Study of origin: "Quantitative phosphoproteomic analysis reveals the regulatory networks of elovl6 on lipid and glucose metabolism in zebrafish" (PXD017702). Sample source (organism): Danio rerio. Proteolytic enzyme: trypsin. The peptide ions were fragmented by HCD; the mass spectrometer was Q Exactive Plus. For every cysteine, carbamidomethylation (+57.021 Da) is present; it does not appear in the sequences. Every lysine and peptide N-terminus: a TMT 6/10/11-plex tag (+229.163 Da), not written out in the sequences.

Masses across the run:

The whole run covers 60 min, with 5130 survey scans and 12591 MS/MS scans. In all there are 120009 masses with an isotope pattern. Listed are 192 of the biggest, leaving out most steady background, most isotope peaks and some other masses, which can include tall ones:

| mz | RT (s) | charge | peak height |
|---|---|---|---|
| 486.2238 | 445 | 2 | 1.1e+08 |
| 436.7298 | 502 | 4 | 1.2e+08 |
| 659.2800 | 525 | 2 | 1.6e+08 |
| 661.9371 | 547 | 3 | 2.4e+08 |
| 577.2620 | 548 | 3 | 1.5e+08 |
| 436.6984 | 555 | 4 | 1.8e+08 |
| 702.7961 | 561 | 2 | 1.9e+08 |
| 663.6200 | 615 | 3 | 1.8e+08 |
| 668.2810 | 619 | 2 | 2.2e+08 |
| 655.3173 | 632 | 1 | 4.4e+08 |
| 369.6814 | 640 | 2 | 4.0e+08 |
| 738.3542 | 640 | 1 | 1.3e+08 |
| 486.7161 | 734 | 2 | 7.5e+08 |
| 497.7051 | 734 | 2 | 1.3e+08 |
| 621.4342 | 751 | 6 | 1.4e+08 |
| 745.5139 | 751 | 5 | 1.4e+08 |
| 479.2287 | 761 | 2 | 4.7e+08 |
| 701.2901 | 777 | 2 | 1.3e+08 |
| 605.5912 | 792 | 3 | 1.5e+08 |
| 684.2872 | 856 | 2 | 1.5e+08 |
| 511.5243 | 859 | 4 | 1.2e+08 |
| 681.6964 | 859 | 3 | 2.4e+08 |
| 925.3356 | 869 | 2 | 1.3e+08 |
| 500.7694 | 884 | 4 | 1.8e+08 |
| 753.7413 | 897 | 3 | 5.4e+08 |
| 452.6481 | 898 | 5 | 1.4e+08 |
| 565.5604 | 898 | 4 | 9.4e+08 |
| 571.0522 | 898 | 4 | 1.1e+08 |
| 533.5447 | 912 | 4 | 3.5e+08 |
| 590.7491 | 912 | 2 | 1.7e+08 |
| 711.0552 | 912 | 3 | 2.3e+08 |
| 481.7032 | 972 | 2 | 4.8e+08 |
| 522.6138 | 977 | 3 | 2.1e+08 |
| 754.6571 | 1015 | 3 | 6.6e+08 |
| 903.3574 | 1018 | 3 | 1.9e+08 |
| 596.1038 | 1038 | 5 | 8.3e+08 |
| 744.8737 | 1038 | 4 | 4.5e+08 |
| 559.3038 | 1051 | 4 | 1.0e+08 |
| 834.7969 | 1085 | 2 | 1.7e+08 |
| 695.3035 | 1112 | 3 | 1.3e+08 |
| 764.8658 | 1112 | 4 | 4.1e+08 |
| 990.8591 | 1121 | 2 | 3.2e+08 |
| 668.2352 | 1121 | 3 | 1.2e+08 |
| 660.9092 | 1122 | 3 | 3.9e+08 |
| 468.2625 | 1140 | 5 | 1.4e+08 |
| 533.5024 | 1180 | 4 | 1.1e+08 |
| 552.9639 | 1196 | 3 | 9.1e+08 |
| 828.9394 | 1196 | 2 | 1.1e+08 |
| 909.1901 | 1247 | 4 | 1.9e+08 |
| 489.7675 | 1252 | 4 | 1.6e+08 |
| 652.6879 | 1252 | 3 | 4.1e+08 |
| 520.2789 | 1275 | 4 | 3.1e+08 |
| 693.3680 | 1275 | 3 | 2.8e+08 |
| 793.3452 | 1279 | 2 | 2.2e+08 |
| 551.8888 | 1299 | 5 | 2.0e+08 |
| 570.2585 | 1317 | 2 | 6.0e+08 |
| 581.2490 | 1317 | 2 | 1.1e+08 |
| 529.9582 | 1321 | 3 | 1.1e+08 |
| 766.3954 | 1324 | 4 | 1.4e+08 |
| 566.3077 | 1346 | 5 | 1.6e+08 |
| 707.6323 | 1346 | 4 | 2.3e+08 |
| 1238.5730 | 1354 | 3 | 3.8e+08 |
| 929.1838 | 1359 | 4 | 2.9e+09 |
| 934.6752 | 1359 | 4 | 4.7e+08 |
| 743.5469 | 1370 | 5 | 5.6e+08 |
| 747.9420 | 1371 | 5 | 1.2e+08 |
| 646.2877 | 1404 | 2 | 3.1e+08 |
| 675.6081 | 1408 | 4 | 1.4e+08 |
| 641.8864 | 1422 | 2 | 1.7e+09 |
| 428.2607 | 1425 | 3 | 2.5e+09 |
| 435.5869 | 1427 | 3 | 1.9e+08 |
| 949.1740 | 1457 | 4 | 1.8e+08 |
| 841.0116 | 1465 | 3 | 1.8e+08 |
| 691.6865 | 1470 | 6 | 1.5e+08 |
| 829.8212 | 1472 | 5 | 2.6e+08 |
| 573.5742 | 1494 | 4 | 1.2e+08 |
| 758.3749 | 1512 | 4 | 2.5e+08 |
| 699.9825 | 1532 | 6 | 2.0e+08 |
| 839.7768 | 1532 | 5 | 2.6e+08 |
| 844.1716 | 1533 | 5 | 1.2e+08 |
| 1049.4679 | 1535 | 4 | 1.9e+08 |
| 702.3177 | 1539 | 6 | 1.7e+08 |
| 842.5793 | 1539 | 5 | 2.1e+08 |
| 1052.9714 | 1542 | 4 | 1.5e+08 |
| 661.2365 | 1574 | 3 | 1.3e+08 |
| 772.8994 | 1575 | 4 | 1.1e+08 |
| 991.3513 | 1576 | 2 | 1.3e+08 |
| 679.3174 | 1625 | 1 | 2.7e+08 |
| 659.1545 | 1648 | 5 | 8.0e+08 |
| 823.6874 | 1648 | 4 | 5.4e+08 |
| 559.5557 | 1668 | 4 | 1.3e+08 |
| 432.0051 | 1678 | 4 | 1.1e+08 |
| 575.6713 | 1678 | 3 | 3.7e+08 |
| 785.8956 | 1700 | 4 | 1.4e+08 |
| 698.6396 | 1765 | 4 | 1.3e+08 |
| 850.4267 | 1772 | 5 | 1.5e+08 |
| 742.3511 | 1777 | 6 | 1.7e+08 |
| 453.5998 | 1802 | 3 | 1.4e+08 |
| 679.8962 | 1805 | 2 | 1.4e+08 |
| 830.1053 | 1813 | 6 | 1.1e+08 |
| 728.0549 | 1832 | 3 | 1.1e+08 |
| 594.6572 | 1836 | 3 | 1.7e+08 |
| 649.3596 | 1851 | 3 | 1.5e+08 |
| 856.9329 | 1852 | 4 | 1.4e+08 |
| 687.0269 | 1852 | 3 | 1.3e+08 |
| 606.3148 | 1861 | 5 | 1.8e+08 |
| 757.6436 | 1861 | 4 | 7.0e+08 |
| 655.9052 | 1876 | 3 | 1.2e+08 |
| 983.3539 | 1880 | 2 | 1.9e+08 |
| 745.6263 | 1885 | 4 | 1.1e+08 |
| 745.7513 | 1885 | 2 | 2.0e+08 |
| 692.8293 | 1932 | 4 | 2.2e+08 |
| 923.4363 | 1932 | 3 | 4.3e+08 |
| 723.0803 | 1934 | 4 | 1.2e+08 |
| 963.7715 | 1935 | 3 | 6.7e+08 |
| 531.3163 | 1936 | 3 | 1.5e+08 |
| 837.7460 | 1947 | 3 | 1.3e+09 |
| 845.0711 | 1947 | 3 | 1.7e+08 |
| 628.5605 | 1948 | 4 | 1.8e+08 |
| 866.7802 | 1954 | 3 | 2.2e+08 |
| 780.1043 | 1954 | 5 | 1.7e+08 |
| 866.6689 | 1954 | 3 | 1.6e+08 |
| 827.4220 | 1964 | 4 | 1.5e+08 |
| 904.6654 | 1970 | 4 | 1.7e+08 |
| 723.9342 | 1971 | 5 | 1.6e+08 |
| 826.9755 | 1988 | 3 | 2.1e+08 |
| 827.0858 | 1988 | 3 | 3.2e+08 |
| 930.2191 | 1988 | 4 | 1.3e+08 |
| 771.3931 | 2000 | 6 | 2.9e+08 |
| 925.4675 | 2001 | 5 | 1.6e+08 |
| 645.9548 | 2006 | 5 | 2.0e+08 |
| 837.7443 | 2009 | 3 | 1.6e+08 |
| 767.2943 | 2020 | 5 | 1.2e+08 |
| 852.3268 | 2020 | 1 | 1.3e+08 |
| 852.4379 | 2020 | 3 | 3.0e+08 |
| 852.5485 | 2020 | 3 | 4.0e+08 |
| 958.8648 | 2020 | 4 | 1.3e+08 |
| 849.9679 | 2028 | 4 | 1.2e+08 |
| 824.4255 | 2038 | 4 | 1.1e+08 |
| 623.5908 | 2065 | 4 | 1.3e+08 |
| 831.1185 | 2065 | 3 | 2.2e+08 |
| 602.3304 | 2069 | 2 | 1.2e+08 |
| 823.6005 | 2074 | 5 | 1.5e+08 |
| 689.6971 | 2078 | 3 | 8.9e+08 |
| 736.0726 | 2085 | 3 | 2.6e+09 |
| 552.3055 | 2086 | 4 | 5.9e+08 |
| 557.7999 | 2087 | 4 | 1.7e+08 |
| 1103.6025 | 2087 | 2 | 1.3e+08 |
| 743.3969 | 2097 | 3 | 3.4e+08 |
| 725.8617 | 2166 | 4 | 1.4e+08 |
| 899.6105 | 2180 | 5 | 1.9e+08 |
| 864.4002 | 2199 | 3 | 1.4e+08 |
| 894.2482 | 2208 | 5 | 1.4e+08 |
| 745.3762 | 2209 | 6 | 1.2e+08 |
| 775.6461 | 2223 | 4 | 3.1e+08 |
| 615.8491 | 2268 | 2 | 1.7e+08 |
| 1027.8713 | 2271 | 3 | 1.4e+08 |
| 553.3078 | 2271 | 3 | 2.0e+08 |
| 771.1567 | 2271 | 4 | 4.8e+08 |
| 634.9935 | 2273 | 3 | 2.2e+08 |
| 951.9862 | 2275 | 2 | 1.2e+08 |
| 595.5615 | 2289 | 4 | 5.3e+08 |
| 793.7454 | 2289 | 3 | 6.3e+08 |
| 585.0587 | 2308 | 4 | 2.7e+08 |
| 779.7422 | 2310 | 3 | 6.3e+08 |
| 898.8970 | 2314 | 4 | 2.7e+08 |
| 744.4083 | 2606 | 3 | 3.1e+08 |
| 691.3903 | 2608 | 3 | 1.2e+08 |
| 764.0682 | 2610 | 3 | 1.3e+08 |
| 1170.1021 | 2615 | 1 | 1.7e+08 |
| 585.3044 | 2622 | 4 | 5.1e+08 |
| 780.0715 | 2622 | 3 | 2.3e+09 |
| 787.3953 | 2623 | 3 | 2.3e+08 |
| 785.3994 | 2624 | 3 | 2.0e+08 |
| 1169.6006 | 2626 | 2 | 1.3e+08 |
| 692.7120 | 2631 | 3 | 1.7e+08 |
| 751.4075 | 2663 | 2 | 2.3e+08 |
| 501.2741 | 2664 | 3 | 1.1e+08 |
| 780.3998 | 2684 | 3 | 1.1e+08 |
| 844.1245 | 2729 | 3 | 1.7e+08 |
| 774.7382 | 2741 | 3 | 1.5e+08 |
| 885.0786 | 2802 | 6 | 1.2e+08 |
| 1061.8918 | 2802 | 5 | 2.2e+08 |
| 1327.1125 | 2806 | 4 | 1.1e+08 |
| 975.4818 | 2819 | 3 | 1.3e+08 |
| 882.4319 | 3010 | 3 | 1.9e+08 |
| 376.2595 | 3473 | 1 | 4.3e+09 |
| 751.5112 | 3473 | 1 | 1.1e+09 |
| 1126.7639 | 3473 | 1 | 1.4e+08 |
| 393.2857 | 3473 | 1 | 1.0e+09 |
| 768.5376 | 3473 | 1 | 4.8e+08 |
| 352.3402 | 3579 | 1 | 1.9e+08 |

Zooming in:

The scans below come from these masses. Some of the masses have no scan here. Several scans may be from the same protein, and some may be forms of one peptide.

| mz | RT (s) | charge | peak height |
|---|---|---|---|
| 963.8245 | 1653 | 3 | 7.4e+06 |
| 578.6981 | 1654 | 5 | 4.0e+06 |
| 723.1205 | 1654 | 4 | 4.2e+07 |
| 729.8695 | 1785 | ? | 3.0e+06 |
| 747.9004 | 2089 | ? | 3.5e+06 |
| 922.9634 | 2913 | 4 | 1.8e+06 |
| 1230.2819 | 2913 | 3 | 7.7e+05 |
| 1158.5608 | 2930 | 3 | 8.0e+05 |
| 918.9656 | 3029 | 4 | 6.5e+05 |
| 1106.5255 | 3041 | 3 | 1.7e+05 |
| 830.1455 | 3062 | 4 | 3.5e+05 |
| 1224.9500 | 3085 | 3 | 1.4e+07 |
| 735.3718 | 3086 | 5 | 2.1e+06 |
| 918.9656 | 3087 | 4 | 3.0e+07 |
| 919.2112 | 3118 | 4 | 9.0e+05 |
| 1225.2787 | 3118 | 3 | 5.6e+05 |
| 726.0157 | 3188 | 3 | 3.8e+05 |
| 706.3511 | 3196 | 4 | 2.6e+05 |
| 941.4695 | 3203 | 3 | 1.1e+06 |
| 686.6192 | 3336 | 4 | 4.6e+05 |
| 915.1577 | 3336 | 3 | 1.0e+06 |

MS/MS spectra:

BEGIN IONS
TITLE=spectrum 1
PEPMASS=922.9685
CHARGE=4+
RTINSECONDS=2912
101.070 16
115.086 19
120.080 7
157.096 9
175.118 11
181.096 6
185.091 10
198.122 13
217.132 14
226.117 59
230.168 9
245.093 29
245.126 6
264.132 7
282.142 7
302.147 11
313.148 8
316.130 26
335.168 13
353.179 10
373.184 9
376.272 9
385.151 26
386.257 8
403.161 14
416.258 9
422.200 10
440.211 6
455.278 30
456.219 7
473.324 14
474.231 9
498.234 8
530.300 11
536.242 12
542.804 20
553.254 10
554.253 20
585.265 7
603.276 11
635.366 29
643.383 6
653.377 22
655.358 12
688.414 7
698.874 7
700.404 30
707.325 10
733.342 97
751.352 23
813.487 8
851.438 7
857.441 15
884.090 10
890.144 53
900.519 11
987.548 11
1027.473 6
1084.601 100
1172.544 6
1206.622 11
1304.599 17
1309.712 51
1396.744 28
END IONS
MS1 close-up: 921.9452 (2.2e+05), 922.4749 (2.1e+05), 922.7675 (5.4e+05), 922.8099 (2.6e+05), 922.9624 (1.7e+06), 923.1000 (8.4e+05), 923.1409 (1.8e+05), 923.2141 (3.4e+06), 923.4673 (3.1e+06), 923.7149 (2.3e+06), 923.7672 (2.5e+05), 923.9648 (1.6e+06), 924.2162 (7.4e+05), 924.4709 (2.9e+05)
Interpreted peaks: y1 175.12; y3 416.26; y4 530.30; y5 643.38; y6 700.40; y7 813.49; y8 900.52; y9 987.55; y10 1084.60; y10++ 542.80; y12 1309.71; y12++ 655.36; y13 1396.74; y13++ 698.87; b2 386.26; b3 553.25; b5 751.35; b11 1304.60; b3-H3PO4 455.28; b5-H3PO4 653.38; b5-H2O 733.34; b10-H2O 1172.54; b11-H3PO4 1206.62; internal-PS-CO 157.10; internal-PS 185.09; internal-PQ-CO 198.12; internal-PF-CO 217.13; internal-PQ 226.12; internal-PM[Oxidation] 245.09; internal-PF 245.13; internal-PPS-H2O 264.13; internal-PPS 282.14; internal-PFG 302.15; internal-SPQ 313.15; internal-PM[Oxidation]A 316.13; internal-PPSA 353.18; internal-PFGA 373.18; internal-PM[Oxidation]AS 403.16; internal-PPSAS 440.21; internal-PFGAT 474.23; internal-PPSASN 554.25; internal-PM[Oxidation]ASIS 603.28; Imm-Q 101.07; Imm-F 120.08; intact tag 230.17
Peptide: GVS[Phospho]PTPPSASNPFGATPM[Oxidation]ASISPQPSSLGLNQLR 90%
Protein: Epsin-1 isoform X1 (epn1a, A0AC58HG26)

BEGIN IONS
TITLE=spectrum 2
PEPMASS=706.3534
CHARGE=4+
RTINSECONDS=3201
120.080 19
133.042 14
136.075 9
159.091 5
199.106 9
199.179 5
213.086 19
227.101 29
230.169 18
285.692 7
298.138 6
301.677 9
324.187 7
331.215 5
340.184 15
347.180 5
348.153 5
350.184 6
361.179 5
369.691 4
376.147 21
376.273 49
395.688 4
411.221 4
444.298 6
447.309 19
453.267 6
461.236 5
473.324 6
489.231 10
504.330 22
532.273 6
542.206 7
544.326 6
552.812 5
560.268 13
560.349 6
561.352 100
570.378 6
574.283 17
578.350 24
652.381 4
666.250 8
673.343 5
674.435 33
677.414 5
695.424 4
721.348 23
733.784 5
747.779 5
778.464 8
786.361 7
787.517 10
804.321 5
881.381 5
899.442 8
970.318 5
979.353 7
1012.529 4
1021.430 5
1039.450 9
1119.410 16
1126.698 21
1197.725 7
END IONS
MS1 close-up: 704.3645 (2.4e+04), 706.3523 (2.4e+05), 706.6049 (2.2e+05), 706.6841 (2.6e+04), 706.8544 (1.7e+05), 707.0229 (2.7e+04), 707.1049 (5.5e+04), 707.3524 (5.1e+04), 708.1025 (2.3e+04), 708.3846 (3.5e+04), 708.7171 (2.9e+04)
Interpreted peaks: y1 376.27; y2 504.33; y3 561.35; y4 674.44; y5 787.52; y8 1126.70; y9 1197.73; b1 331.22; b5 979.35; y3-NH3 544.33; b3-H3PO4 574.28; b4-H3PO4 721.35; b5-H3PO4 881.38; b7-H3PO4 1039.45; b7-H2O 1119.41; internal-TP 199.11; internal-PD 213.09; internal-PE 227.10; internal-APE 298.14; internal-PEI 340.18; internal-PDY 376.15; internal-IAPE 411.22; internal-PEIL 453.27; internal-PDYI 489.23; internal-PDYIA 560.27; Imm-F 120.08; Imm-C(cam) 133.04; Imm-Y 136.08; intact tag 230.17
Peptide: TCT[Phospho]FCGTPDYIAPEILLGQK 95%
Protein: Protein kinase C (prkcq, A0A8M3B909)

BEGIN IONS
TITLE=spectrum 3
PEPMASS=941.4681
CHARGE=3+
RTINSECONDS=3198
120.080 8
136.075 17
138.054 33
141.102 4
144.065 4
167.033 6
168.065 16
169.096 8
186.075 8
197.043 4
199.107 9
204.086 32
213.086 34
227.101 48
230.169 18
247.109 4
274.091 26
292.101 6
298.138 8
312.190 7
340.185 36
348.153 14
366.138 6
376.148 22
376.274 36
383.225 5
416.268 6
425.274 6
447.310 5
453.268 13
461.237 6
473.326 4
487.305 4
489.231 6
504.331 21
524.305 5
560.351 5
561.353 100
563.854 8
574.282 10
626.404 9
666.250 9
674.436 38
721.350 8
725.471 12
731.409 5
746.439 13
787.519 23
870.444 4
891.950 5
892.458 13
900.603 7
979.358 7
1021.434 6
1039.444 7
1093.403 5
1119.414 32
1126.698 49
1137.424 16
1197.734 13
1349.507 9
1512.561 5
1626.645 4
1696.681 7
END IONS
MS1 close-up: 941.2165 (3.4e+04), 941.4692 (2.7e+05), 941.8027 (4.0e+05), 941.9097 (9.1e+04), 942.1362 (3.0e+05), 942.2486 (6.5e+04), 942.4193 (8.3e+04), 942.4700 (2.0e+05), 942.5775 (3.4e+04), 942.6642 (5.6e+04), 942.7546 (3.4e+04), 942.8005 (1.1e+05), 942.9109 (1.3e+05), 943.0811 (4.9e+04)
The same neutral mass as scan 2, in a different charge state and at about the same time. Recurring here: scan 2's b5, y1, y2, y3, y4, y5, y8 and y9.
Interpreted peaks: y1 376.27; y2 504.33; y3 561.35; y4 674.44; y5 787.52; y6 900.60; y8 1126.70; y8++ 563.85; y9 1197.73; b5 979.36; b7 1137.42; b9 1349.51; b10 1512.56; b12 1696.68; y2-NH3 487.31; b3-H3PO4 574.28; b4-H3PO4 721.35; b7-H3PO4 1039.44; b7-H2O 1119.41; internal-AP-CO 141.10; internal-AP 169.10; internal-TP 199.11; internal-PD 213.09; internal-PE 227.10; internal-APE 298.14; internal-PEI 340.19; internal-PDY 376.15; internal-PEIL 453.27; internal-PDYI 489.23; Imm-F 120.08; Imm-Y 136.08; intact tag 230.17
Peptide: TCT[Phospho]FCGTPDYIAPEILLGQK 80% or T[Phospho]CTFCGTPDYIAPEILLGQK 20%
Too few site-determining ions to place the modification firmly.
Protein: Protein kinase C (prkcq, A0A8M3B909)

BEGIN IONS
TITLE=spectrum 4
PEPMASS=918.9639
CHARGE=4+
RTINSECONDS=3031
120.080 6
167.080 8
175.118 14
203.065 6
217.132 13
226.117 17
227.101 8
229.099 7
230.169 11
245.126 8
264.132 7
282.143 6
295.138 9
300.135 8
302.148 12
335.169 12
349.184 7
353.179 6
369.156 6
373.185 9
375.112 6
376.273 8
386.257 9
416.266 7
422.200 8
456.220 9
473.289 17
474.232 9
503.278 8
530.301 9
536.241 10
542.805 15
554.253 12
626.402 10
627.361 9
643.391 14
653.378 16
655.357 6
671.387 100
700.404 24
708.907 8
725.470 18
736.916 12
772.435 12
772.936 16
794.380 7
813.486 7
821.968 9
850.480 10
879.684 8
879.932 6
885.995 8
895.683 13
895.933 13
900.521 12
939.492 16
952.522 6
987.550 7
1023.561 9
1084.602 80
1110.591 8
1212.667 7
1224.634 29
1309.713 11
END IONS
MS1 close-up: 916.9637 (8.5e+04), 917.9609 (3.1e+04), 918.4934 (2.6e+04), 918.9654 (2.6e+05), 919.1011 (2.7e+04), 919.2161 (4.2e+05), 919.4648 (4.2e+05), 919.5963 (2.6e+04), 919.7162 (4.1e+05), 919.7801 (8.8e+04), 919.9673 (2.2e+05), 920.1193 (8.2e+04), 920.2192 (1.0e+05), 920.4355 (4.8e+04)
Relative to scan 1, the neutral mass is about 16.02 Da lighter. Recurring here: that scan's y6, y7, y8, y9, y10, y10++, y12 and y12++.
Interpreted peaks: y1 175.12; y4 530.30; y6 700.40; y7 813.49; y8 900.52; y9 987.55; y10 1084.60; y10++ 542.81; y11 1212.67; y12 1309.71; y12++ 655.36; b2 386.26; b3 473.29; b5 671.39; b8 952.52; b9 1023.56; b10 1110.59; b11 1224.63; y18-H3PO4++ 939.49; b5-H2O 653.38; a5 643.39; internal-PF-CO 217.13; internal-PQ 226.12; internal-PM 229.10; internal-PF 245.13; internal-PPS-H2O 264.13; internal-PPS 282.14; internal-PMA 300.14; internal-PFG 302.15; internal-PPSA 353.18; internal-PFGA 373.19; internal-PFGAT 474.23; internal-PPSASN 554.25; Imm-F 120.08; intact tag 230.17
Peptide: GVSPTPPSASNPFGATPMASIS[Phospho]PQPSSLGLNQLR 70% or GVSPTPPSASNPFGATPMAS[Phospho]ISPQPSSLGLNQLR 20% or GVSPTPPSASNPFGAT[Phospho]PMASISPQPSSLGLNQLR 5%
Too few site-determining ions to place the modification firmly.
Protein: Epsin-1 isoform X1 (epn1a, A0AC58HG26)

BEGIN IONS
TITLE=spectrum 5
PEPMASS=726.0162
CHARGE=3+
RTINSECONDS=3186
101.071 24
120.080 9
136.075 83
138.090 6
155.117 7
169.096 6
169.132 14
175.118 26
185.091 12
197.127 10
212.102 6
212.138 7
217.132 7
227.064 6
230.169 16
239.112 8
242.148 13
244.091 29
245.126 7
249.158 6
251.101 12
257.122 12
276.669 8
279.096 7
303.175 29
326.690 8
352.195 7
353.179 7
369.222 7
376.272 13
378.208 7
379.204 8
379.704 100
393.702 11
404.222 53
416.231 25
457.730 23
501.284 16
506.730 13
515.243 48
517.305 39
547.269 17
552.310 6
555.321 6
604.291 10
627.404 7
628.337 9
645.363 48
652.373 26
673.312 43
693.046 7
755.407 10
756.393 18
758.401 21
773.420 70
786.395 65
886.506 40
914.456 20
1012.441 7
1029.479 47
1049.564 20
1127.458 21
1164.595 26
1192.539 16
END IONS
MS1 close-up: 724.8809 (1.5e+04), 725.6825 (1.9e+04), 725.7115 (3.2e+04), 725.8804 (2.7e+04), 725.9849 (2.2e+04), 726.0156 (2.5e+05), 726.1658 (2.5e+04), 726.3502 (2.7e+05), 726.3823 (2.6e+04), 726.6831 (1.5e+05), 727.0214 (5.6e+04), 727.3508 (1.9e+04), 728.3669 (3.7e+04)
Interpreted peaks: y1 175.12; y3 303.18; y4 404.22; y5 517.31; y6 645.36; y7 773.42; y8 886.51; y9 1049.56; y10 1164.60; b2 416.23; b3 547.27; b4 604.29; b8 1127.46; y6-NH3 628.34; y7-H2O 755.41; y7-NH3 756.39; y7-H2O++ 378.21; b5-H3PO4 673.31; b6-H3PO4 786.40; b7-H3PO4 914.46; b8-H3PO4 1029.48; b9-H3PO4 1192.54; internal-IQ 242.15; internal-QD 244.09; internal-DY-CO 251.10; internal-QQ 257.12; internal-DY 279.10; Imm-Q 101.07; Imm-Y 136.08; intact tag 230.17
Peptide: ADMGS[Phospho]IQDYLQQITGAR 99%
Protein: Glrx protein (glrx, Q5XJ42)

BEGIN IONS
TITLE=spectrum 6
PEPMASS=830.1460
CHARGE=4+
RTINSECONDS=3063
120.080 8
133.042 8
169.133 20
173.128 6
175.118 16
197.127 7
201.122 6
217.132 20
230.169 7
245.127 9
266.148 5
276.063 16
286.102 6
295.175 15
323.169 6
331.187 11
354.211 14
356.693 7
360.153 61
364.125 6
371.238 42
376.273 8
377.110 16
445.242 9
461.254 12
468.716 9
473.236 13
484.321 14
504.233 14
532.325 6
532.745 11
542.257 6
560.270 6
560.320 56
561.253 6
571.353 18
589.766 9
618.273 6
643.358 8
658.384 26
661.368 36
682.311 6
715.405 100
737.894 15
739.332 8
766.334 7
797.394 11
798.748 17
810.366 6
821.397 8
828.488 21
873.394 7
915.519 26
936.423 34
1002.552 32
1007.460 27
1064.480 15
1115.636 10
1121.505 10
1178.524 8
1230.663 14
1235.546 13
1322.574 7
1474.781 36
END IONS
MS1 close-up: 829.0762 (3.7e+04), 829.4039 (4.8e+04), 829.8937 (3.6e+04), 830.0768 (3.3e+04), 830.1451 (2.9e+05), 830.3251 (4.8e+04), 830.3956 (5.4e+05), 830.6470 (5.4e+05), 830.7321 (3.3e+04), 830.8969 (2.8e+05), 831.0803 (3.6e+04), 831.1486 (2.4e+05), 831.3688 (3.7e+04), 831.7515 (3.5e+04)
Interpreted peaks: y1 175.12; y3 371.24; y4 484.32; y5 571.35; y6 658.38; y7 715.41; y8 828.49; y9 915.52; y10 1002.55; y11 1115.64; y12 1230.66; y14 1474.78; y14++ 737.89; b3 461.25; b4 560.32; b5 661.37; b6 821.40; b7 936.42; b8 1007.46; b9 1064.48; b10 1121.51; b11 1178.52; b12 1235.55; b13 1322.57; y3-NH3 354.21; b5-H2O 643.36; a4 532.33; internal-PV-CO 169.13; internal-VT-CO 173.13; internal-PV 197.13; internal-VT 201.12; internal-PF-CO 217.13; internal-PF 245.13; internal-CD 276.06; internal-PFD 360.15; internal-S[Phospho]PV 364.13; internal-TCD 377.11; internal-PFDL 473.24; internal-PFDLS 560.27; Imm-F 120.08; Imm-C(cam) 133.04; intact tag 230.17
Peptide: GSSVTCDAGGGGSTGS[Phospho]PVPFDLSSIGSSLPVR 45% or GSSVTCDAGGGGSTGS[Phospho]PVPFDLSSLGSSLPVR 45%
Mass alone cannot separate the I and L versions.
Protein: Epsin-1 isoform X1 (epn1a, A0AC58HG26)

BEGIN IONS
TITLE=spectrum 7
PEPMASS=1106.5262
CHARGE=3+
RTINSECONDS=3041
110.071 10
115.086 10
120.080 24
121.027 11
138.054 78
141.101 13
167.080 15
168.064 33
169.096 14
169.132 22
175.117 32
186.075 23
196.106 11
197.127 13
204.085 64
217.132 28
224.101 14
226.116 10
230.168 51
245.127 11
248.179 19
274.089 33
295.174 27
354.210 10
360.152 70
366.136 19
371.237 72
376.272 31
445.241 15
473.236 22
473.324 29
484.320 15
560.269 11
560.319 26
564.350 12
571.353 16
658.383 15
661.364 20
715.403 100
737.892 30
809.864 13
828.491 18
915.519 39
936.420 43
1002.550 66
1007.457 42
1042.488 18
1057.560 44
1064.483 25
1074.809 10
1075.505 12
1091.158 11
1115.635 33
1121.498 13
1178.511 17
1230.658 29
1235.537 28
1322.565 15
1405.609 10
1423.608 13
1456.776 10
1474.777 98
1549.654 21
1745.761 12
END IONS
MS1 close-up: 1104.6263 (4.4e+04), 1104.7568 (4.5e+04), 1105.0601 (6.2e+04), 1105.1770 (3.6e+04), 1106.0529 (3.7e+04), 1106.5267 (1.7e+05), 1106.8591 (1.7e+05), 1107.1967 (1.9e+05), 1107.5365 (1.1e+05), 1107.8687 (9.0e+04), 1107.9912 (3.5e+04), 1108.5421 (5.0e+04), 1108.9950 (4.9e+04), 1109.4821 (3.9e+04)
Interpreted peaks: y1 175.12; y3 371.24; y4 484.32; y5 571.35; y6 658.38; y7 715.40; y8 828.49; y9 915.52; y10 1002.55; y11 1115.64; y12 1230.66; y14 1474.78; y14++ 737.89; b4 560.32; b5 661.36; b7 936.42; b8 1007.46; b9 1064.48; b10 1121.50; b11 1178.51; b12 1235.54; b13 1322.57; b14 1423.61; y3-NH3 354.21; y14-H2O 1456.78; b14-H2O 1405.61; b16-H3PO4 1549.65; internal-PV-CO 169.13; internal-PV 197.13; internal-PF-CO 217.13; internal-PF 245.13; internal-PFD 360.15; internal-PFDL 473.24; internal-PFDLS 560.27; Imm-F 120.08; intact tag 230.17
Peptide: GSSVTCDAGGGGSTGS[Phospho]PVPFDLSSIGSSLPVR 50% or GSSVTCDAGGGGSTGS[Phospho]PVPFDLSSLGSSLPVR 50%
Mass alone cannot separate the I and L versions.
Protein: Epsin-1 isoform X1 (epn1a, A0AC58HG26)

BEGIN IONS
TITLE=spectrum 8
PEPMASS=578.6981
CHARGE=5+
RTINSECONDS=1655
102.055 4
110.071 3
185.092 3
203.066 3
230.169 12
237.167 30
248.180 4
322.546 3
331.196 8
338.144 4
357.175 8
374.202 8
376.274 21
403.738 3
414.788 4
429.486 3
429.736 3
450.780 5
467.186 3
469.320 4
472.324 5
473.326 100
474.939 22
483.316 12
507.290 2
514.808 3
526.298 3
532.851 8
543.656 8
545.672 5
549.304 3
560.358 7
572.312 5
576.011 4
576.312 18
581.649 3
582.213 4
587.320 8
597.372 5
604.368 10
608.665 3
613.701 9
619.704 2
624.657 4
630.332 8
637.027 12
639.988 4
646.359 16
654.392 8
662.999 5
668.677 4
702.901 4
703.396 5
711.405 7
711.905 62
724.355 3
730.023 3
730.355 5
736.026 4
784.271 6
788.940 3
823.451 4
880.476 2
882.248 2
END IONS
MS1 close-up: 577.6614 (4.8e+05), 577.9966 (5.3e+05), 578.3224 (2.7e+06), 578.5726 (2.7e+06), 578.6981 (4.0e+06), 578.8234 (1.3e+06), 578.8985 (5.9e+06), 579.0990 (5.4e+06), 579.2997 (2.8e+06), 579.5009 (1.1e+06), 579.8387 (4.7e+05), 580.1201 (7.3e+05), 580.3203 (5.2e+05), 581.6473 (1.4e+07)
Interpreted peaks: y1 376.27; y2 473.33; y2++ 237.17; b3++ 414.79; b4++ 483.32; b4+++ 322.55; b5++ 532.85; b6++ 597.37; b7++ 654.39; b8++ 711.91; b8+++ 474.94; b9+++ 507.29; b10++ 788.94; b10+++ 526.30; b8-H2O++ 702.90; b8-NH3++ 703.40; b11-H3PO4++ 823.45; b12-H3PO4++ 880.48; internal-DS 203.07; Imm-E 102.06; Imm-H 110.07; intact tag 230.17
Peptide: IKQHVENDPGS[Phospho]NEDSDIPK 85% or IKQHVENDPGSNEDS[Phospho]DIPK 15%
Too few site-determining ions to place the modification firmly.
Protein: Thioredoxin-like 1 (txnl1, F6NTA0)

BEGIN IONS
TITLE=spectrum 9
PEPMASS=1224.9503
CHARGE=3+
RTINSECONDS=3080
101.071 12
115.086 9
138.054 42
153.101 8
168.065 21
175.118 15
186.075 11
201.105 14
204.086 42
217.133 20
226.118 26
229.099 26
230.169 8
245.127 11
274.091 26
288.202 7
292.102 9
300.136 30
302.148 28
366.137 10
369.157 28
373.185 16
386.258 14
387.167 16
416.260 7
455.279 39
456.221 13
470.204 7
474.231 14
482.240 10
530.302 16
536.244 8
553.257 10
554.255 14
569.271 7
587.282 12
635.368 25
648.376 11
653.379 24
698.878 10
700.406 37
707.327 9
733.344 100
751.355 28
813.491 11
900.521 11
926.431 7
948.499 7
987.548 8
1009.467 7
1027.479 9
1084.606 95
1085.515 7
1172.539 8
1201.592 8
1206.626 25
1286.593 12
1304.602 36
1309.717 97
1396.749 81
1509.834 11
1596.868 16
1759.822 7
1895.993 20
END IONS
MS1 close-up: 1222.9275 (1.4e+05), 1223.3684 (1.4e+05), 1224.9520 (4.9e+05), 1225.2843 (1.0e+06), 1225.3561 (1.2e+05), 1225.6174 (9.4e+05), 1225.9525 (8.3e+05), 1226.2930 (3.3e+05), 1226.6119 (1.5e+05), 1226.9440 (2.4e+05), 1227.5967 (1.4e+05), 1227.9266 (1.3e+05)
Relative to scan 1, this peptide measures about 16.02 Da lighter. Shared peaks include that scan's y6, y7, y8, y9, y10, y12, y13 and y13++.
Interpreted peaks: y1 175.12; y2 288.20; y3 416.26; y4 530.30; y6 700.41; y7 813.49; y8 900.52; y9 987.55; y10 1084.61; y12 1309.72; y13 1396.75; y13++ 698.88; y14 1509.83; y15 1596.87; y18 1895.99; y18++ 948.50; b2 386.26; b3 553.26; b5 751.36; b11 1304.60; b3-H3PO4 455.28; b5-H3PO4 653.38; b5-H2O 733.34; b9-H2O 1085.52; b10-H2O 1172.54; b11-H3PO4 1206.63; b11-H2O 1286.59; b16-H2O 1759.82; internal-PM-CO 201.11; internal-PF-CO 217.13; internal-PQ 226.12; internal-PM 229.10; internal-PF 245.13; internal-PMA 300.14; internal-PFG 302.15; internal-PFGA 373.19; internal-PMAS 387.17; internal-PFGAT 474.23; internal-PPSASN 554.26; internal-PMASIS 587.28; Imm-Q 101.07; intact tag 230.17
Peptide: GVS[Phospho]PTPPSASNPFGATPMASISPQPSSLGLNQLR 99%
Protein: Epsin-1 isoform X1 (epn1a, A0AC58HG26)

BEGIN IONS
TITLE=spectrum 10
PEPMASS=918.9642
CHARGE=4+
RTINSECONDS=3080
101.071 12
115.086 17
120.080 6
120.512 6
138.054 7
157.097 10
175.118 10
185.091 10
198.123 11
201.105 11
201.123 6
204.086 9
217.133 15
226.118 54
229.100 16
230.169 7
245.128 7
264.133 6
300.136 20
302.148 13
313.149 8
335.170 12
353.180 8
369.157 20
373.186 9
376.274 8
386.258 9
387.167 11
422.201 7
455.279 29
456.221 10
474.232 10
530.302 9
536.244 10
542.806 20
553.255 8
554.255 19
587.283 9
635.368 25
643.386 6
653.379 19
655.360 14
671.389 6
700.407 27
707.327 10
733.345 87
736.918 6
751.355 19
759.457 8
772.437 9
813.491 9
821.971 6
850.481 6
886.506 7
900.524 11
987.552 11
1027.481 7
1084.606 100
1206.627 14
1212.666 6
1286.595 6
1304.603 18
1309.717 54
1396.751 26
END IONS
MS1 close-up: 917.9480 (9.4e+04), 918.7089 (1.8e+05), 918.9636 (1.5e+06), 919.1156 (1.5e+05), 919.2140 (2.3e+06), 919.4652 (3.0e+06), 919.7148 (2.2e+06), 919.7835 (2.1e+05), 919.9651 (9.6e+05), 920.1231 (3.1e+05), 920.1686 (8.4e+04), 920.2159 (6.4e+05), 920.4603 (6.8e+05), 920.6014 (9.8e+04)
The same neutral mass as scan 9, at another charge and at about the same time. The peaks in common include scan 9's y4, y6, y7, y8, y9, y10, y12 and y13.
Interpreted peaks: y1 175.12; y4 530.30; y5 643.39; y6 700.41; y7 813.49; y8 900.52; y9 987.55; y10 1084.61; y10++ 542.81; y11 1212.67; y12 1309.72; y12++ 655.36; y13 1396.75; b2 386.26; b3 553.26; b5 751.36; b11 1304.60; b3-H3PO4 455.28; b5-H3PO4 653.38; b5-H2O 733.35; b11-H3PO4 1206.63; b11-H2O 1286.60; internal-PS-CO 157.10; internal-PS 185.09; internal-PQ-CO 198.12; internal-PM-CO 201.11; internal-SI 201.12; internal-PF-CO 217.13; internal-PQ 226.12; internal-PM 229.10; internal-PF 245.13; internal-PMA 300.14; internal-PFG 302.15; internal-SPQ 313.15; internal-PPSA 353.18; internal-PFGA 373.19; internal-PMAS 387.17; internal-PFGAT 474.23; internal-PPSASN 554.26; internal-PMASIS 587.28; Imm-Q 101.07; Imm-F 120.08; intact tag 230.17
Peptide: GVS[Phospho]PTPPSASNPFGATPMASISPQPSSLGLNQLR 90%
Protein: Epsin-1 isoform X1 (epn1a, A0AC58HG26)

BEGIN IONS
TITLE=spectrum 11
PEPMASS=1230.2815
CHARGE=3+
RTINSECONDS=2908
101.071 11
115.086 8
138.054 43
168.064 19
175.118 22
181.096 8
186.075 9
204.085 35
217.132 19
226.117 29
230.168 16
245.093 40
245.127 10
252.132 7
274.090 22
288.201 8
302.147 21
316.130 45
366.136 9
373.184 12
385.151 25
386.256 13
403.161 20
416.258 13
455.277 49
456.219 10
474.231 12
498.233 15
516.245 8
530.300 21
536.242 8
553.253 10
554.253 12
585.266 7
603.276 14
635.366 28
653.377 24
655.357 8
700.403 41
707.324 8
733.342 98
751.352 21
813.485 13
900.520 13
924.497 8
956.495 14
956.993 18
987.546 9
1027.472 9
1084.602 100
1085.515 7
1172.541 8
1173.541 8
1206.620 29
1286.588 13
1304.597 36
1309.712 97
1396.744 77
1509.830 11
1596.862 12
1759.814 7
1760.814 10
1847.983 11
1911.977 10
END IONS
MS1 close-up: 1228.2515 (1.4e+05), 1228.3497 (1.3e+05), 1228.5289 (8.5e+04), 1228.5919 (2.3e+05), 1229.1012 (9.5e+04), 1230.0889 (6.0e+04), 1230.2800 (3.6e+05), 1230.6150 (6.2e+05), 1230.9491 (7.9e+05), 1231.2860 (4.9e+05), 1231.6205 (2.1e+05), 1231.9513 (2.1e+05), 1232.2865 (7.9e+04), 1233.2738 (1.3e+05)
The same neutral mass as scan 1, in a different charge state and at about the same time. Recurring here: that scan's y6, y7, y8, y9, y10, y12, y12++ and y13.
Interpreted peaks: y1 175.12; y2 288.20; y3 416.26; y4 530.30; y6 700.40; y7 813.49; y8 900.52; y9 987.55; y10 1084.60; y12 1309.71; y12++ 655.36; y13 1396.74; y14 1509.83; y15 1596.86; y18 1911.98; y18++ 956.50; b2 386.26; b3 553.25; b5 751.35; b11 1304.60; y18-CH4SO 1847.98; y18-CH4SO++ 924.50; b3-H3PO4 455.28; b5-H3PO4 653.38; b5-H2O 733.34; b9-H2O 1085.52; b10-H2O 1172.54; b11-H3PO4 1206.62; b11-H2O 1286.59; b16-H2O 1759.81; internal-PF-CO 217.13; internal-PQ 226.12; internal-PM[Oxidation] 245.09; internal-PF 245.13; internal-PFG 302.15; internal-PM[Oxidation]A 316.13; internal-PFGA 373.18; internal-PM[Oxidation]AS 403.16; internal-PFGAT 474.23; internal-PM[Oxidation]ASI 516.25; internal-PPSASN 554.25; internal-PM[Oxidation]ASIS 603.28; Imm-Q 101.07; intact tag 230.17; y18++ isotope 956.99; b10-H2O isotope 1173.54; b16-H2O isotope 1760.81
Peptide: GVS[Phospho]PTPPSASNPFGATPM[Oxidation]ASISPQPSSLGLNQLR 99%
Protein: Epsin-1 isoform X1 (epn1a, A0AC58HG26)

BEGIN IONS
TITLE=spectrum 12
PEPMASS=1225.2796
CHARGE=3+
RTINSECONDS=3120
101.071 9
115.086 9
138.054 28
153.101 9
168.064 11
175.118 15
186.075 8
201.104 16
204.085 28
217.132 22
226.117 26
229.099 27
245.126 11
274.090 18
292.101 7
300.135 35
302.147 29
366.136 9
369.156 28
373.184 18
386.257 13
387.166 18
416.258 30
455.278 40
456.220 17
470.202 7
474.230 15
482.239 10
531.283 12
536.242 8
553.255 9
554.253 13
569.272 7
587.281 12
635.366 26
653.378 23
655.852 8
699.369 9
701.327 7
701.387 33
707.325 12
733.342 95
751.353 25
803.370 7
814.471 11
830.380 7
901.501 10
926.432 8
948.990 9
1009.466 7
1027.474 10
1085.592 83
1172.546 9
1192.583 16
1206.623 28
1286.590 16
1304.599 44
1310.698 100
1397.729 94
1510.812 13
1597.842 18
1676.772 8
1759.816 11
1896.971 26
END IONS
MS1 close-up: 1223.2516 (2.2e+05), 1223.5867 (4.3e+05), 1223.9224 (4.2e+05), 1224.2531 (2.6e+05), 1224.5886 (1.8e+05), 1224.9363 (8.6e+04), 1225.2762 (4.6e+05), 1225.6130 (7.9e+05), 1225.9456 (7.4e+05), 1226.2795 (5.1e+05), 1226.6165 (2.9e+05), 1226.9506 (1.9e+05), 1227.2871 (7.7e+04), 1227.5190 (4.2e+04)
Against scan 9, the neutral mass is about 0.99 Da heavier. The peaks in common include that scan's b2, b3, b5, b11, y1 and y3. Shifted by that mass: that scan's y4 to 531.28, y6 to 701.39, y7 to 814.47, y8 to 901.50, y10 to 1085.59.
Interpreted peaks: y1 175.12; y3 416.26; y4 531.28; y6 701.39; y7 814.47; y8 901.50; y10 1085.59; y12 1310.70; y12++ 655.85; y13 1397.73; y13++ 699.37; y14 1510.81; y15 1597.84; y18 1896.97; y18++ 948.99; b2 386.26; b3 553.26; b5 751.35; b11 1304.60; b15 1676.77; b3-H3PO4 455.28; b5-H3PO4 653.38; b5-H2O 733.34; b10-H2O 1172.55; b11-H3PO4 1206.62; b11-H2O 1286.59; b16-H2O 1759.82; internal-PM-CO 201.10; internal-PF-CO 217.13; internal-PQ 226.12; internal-PM 229.10; internal-PF 245.13; internal-PMA 300.14; internal-PFG 302.15; internal-PFGA 373.18; internal-PMAS 387.17; internal-PFGAT 474.23; internal-PPSASN 554.25; internal-PMASIS 587.28; Imm-Q 101.07
Peptide: GVS[Phospho]PTPPSASNPFGATPMASISPQPSSLGLN[Deamidated]QLR 90%
Protein: Epsin-1 isoform X1 (epn1a, A0AC58HG26)

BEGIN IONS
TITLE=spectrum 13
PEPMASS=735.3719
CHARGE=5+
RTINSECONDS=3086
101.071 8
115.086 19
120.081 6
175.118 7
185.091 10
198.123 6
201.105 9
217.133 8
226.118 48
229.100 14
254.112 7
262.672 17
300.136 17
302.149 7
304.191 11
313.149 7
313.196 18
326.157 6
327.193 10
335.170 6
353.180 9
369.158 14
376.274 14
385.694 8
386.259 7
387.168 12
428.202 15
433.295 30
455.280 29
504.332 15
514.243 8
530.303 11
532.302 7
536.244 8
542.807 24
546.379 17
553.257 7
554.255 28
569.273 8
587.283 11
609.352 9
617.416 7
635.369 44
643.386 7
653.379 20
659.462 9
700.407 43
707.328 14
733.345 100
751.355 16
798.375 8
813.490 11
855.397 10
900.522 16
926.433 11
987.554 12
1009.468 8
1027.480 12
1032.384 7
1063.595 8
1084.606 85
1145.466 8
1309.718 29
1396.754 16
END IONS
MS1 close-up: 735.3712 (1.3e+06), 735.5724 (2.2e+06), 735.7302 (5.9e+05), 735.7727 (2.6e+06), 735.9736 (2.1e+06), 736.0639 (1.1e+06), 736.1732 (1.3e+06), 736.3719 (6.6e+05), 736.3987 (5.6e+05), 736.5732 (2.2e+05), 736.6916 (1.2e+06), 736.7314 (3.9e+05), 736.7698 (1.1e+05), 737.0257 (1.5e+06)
The same neutral mass as scan 10, at another charge and at about the same time. The peaks in common include scan 10's y6, y7, y8, y9, y10, y10++, y12 and y13.
Interpreted peaks: y1 175.12; y4 530.30; y5 643.39; y6 700.41; y7 813.49; y8 900.52; y9 987.55; y10 1084.61; y10++ 542.81; y12 1309.72; y13 1396.75; b2 386.26; b3 553.26; b5 751.36; b3-H3PO4 455.28; b5-H3PO4 653.38; b5-H2O 733.35; internal-PS 185.09; internal-PQ-CO 198.12; internal-PM-CO 201.11; internal-PQ 226.12; internal-PM 229.10; internal-PMA 300.14; internal-PFG 302.15; internal-SPQ 313.15; internal-PPSA 353.18; internal-PMAS 387.17; internal-PPSASN 554.26; internal-PMASIS 587.28; Imm-Q 101.07; Imm-F 120.08
Peptide: GVS[Phospho]PTPPSASNPFGATPMASISPQPSSLGLNQLR 90%
Protein: Epsin-1 isoform X1 (epn1a, A0AC58HG26)

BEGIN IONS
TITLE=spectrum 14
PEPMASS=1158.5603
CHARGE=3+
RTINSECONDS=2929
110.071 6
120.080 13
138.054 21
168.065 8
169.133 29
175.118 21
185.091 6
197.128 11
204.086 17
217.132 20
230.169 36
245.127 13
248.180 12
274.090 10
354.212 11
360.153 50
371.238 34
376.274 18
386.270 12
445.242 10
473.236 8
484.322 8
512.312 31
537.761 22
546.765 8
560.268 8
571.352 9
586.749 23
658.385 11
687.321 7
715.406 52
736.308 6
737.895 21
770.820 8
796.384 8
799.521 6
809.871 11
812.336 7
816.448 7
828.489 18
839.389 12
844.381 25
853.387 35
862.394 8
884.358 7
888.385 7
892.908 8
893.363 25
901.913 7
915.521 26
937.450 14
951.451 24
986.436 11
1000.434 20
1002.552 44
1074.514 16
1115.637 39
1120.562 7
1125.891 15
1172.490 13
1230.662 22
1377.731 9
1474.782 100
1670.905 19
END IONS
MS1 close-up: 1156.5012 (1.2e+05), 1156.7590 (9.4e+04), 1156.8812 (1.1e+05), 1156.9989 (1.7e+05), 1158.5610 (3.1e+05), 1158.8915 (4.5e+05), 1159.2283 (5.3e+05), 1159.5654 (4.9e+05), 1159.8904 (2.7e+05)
Interpreted peaks: y1 175.12; y3 371.24; y4 484.32; y5 571.35; y6 658.39; y7 715.41; y8 828.49; y9 915.52; y10 1002.55; y11 1115.64; y12 1230.66; y13 1377.73; y14 1474.78; y14++ 737.90; y16 1670.91; b1 386.27; b5 796.38; b8 1172.49; b8++ 586.75; b13++ 736.31; b19++ 1000.43; y3-NH3 354.21; b3-H3PO4 512.31; b8-H3PO4 1074.51; b8-H3PO4++ 537.76; b13-H3PO4++ 687.32; b14-H2O++ 770.82; b16-H3PO4++ 809.87; b17-H3PO4++ 853.39; b17-H2O++ 893.36; b18-H3PO4++ 901.91; b19-H3PO4++ 951.45; precursor-H3PO4+++ 1125.89; internal-PV-CO 169.13; internal-SP 185.09; internal-PV 197.13; internal-PF-CO 217.13; internal-PF 245.13; internal-PFD 360.15; internal-PFDL 473.24; internal-PFDLS 560.27; Imm-F 120.08; intact tag 230.17
Peptide: RGS[Phospho]SVTCDAGGGGSTGSPVPFDLSSIGSSLPVR 40% or RGS[Phospho]SVTCDAGGGGSTGSPVPFDLSSLGSSLPVR 40% or RGSS[Phospho]VTCDAGGGGSTGSPVPFDLSSIGSSLPVR 10%
Protein: Epsin-1 isoform X1 (epn1a, A0AC58HG26)

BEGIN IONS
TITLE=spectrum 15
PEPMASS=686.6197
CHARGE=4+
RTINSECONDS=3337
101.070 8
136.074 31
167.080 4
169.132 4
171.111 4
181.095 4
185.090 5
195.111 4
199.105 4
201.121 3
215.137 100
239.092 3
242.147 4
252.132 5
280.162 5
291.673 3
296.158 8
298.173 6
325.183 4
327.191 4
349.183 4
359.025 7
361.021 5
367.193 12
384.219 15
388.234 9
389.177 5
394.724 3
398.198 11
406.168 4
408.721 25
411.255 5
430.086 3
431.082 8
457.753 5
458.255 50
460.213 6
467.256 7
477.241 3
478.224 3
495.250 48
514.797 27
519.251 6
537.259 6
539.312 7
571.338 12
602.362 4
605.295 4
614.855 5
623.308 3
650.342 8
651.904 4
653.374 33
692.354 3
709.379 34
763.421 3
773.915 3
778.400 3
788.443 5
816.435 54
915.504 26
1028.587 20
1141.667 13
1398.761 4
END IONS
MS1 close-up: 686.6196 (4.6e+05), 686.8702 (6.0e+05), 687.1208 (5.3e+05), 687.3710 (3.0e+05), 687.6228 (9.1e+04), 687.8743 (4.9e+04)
Interpreted peaks: y2 215.14; y7 709.38; b2 388.23; b5 653.37; b6 816.44; b7 915.50; b8 1028.59; b9 1141.67; y3-H2O 325.18; y7-NH3 692.35; b12-H3PO4 1398.76; a6 788.44; internal-SP-H2O 167.08; internal-PT-CO 171.11; internal-PT-H2O 181.10; internal-SP 185.09; internal-PP 195.11; internal-PT 199.11; internal-LS 201.12; internal-LQ 242.15; internal-PSL-H2O 280.16; internal-PPT 296.16; internal-PSL 298.17; internal-PPTA 367.19; internal-PTAQ 398.20; internal-PSLL 411.26; internal-PPTAQ 495.25; internal-PSLLQ 539.31; Imm-Q 101.07; Imm-Y 136.07
Peptide: ASPPAYVLLSST[Phospho]PSLLQPPTAQPV 45% or ASPPAYVLLSS[Phospho]TPSLLQPPTAQPV 25% or ASPPAYVLLSSTPS[Phospho]LLQPPTAQPV 20% or anything else 10%
Too few site-determining ions to place the modification firmly.
Protein: Tetraspanin (cd9r, Q6P0W1)

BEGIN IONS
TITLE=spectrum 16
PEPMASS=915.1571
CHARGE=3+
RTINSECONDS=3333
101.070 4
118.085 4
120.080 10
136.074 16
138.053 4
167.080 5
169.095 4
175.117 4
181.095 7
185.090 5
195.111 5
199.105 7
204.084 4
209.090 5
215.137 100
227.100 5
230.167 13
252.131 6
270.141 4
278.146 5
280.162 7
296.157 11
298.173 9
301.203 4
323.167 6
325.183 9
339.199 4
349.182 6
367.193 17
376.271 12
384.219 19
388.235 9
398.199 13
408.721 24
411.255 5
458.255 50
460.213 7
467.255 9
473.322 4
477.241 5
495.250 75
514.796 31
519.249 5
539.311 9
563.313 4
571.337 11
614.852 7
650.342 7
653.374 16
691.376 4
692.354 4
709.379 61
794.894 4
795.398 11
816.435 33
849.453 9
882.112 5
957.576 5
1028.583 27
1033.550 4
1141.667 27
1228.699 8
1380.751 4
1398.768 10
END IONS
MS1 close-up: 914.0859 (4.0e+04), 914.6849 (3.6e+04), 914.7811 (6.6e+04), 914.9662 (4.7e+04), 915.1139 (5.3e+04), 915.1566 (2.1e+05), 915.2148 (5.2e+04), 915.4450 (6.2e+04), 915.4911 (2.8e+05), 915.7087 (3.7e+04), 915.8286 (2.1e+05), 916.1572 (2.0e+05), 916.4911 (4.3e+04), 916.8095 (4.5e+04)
Interpreted peaks: y1 118.09; y2 215.14; y7 709.38; b1 301.20; b2 388.24; b5 653.37; b6 816.44; b8 1028.58; b9 1141.67; b10 1228.70; y3-H2O 325.18; y7-H2O 691.38; y7-NH3 692.35; b12-H3PO4 1398.77; internal-PTA-H2O 252.13; internal-PTA 270.14; internal-PPT-H2O 278.15; internal-PSL-H2O 280.16; internal-PPT 296.16; internal-PSL 298.17; internal-QPP 323.17; internal-LQP 339.20; internal-PPTA 367.19; internal-PTAQ 398.20; internal-PSLL 411.26; internal-PPTAQ 495.25; internal-PSLLQ 539.31; Imm-Q 101.07; Imm-Y 136.07; intact tag 230.17
Peptide: ASPPAYVLLSST[Phospho]PSLLQPPTAQPV 55% or ASPPAYVLLSSTPS[Phospho]LLQPPTAQPV 15% or ASPPAYVLLSS[Phospho]TPSLLQPPTAQPV 15%
Too few site-determining ions to place the modification firmly.
Protein: Tetraspanin (cd9r, Q6P0W1)

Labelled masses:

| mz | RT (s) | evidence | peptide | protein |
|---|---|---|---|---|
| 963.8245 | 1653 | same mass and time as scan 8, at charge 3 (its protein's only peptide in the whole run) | IKQHVENDPGS[Phospho]NEDSDIPK (site uncertain) | txnl1 (rests on one peptide) |
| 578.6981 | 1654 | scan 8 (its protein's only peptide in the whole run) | IKQHVENDPGS[Phospho]NEDSDIPK (site uncertain) | txnl1 (rests on one peptide) |
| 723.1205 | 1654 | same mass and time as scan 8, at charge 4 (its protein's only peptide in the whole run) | IKQHVENDPGS[Phospho]NEDSDIPK (site uncertain) | txnl1 (rests on one peptide) |
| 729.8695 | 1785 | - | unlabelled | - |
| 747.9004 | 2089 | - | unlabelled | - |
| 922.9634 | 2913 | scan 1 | GVS[Phospho]PTPPSASNPFGATPM[Oxidation]ASISPQPSSLGLNQLR | epn1a |
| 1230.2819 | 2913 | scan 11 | GVS[Phospho]PTPPSASNPFGATPM[Oxidation]ASISPQPSSLGLNQLR | epn1a |
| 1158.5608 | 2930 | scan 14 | RGS[Phospho]SVTCDAGGGGSTGSPVPFDLSSIGSSLPVR (site uncertain) | epn1a |
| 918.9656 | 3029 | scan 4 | GVSPTPPSASNPFGATPMASIS[Phospho]PQPSSLGLNQLR (site uncertain) | epn1a |
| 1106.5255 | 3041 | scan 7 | GSSVTCDAGGGGSTGS[Phospho]PVPFDLSSIGSSLPVR (I or L uncertain) | epn1a |
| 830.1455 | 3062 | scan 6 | GSSVTCDAGGGGSTGS[Phospho]PVPFDLSSIGSSLPVR (I or L uncertain) | epn1a |
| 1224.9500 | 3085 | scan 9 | GVS[Phospho]PTPPSASNPFGATPMASISPQPSSLGLNQLR | epn1a |
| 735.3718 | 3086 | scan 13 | GVS[Phospho]PTPPSASNPFGATPMASISPQPSSLGLNQLR | epn1a |
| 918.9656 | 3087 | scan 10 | GVS[Phospho]PTPPSASNPFGATPMASISPQPSSLGLNQLR | epn1a |
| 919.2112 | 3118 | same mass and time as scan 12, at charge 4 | GVS[Phospho]PTPPSASNPFGATPMASISPQPSSLGLN[Deamidated]QLR | epn1a |
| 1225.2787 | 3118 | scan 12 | GVS[Phospho]PTPPSASNPFGATPMASISPQPSSLGLN[Deamidated]QLR | epn1a |
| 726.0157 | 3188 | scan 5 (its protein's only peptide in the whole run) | ADMGS[Phospho]IQDYLQQITGAR | glrx (rests on one peptide) |
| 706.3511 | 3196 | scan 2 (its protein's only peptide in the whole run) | TCT[Phospho]FCGTPDYIAPEILLGQK | prkcq (rests on one peptide) |
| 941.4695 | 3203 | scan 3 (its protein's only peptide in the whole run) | TCT[Phospho]FCGTPDYIAPEILLGQK (site uncertain) | prkcq (rests on one peptide) |
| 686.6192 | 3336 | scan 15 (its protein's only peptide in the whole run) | ASPPAYVLLSST[Phospho]PSLLQPPTAQPV (site uncertain) | cd9r (rests on one peptide) |
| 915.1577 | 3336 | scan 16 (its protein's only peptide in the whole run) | ASPPAYVLLSST[Phospho]PSLLQPPTAQPV (site uncertain) | cd9r (rests on one peptide) |

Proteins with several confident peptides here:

- Scans 1, 4, 6, 7, 9, 10, 11, 12, 13 and 14: 3 peptides of Epsin-1 isoform X1 (epn1a, A0AC58HG26). These scans cover residues 412-444 and 509-542 of its 646 residues.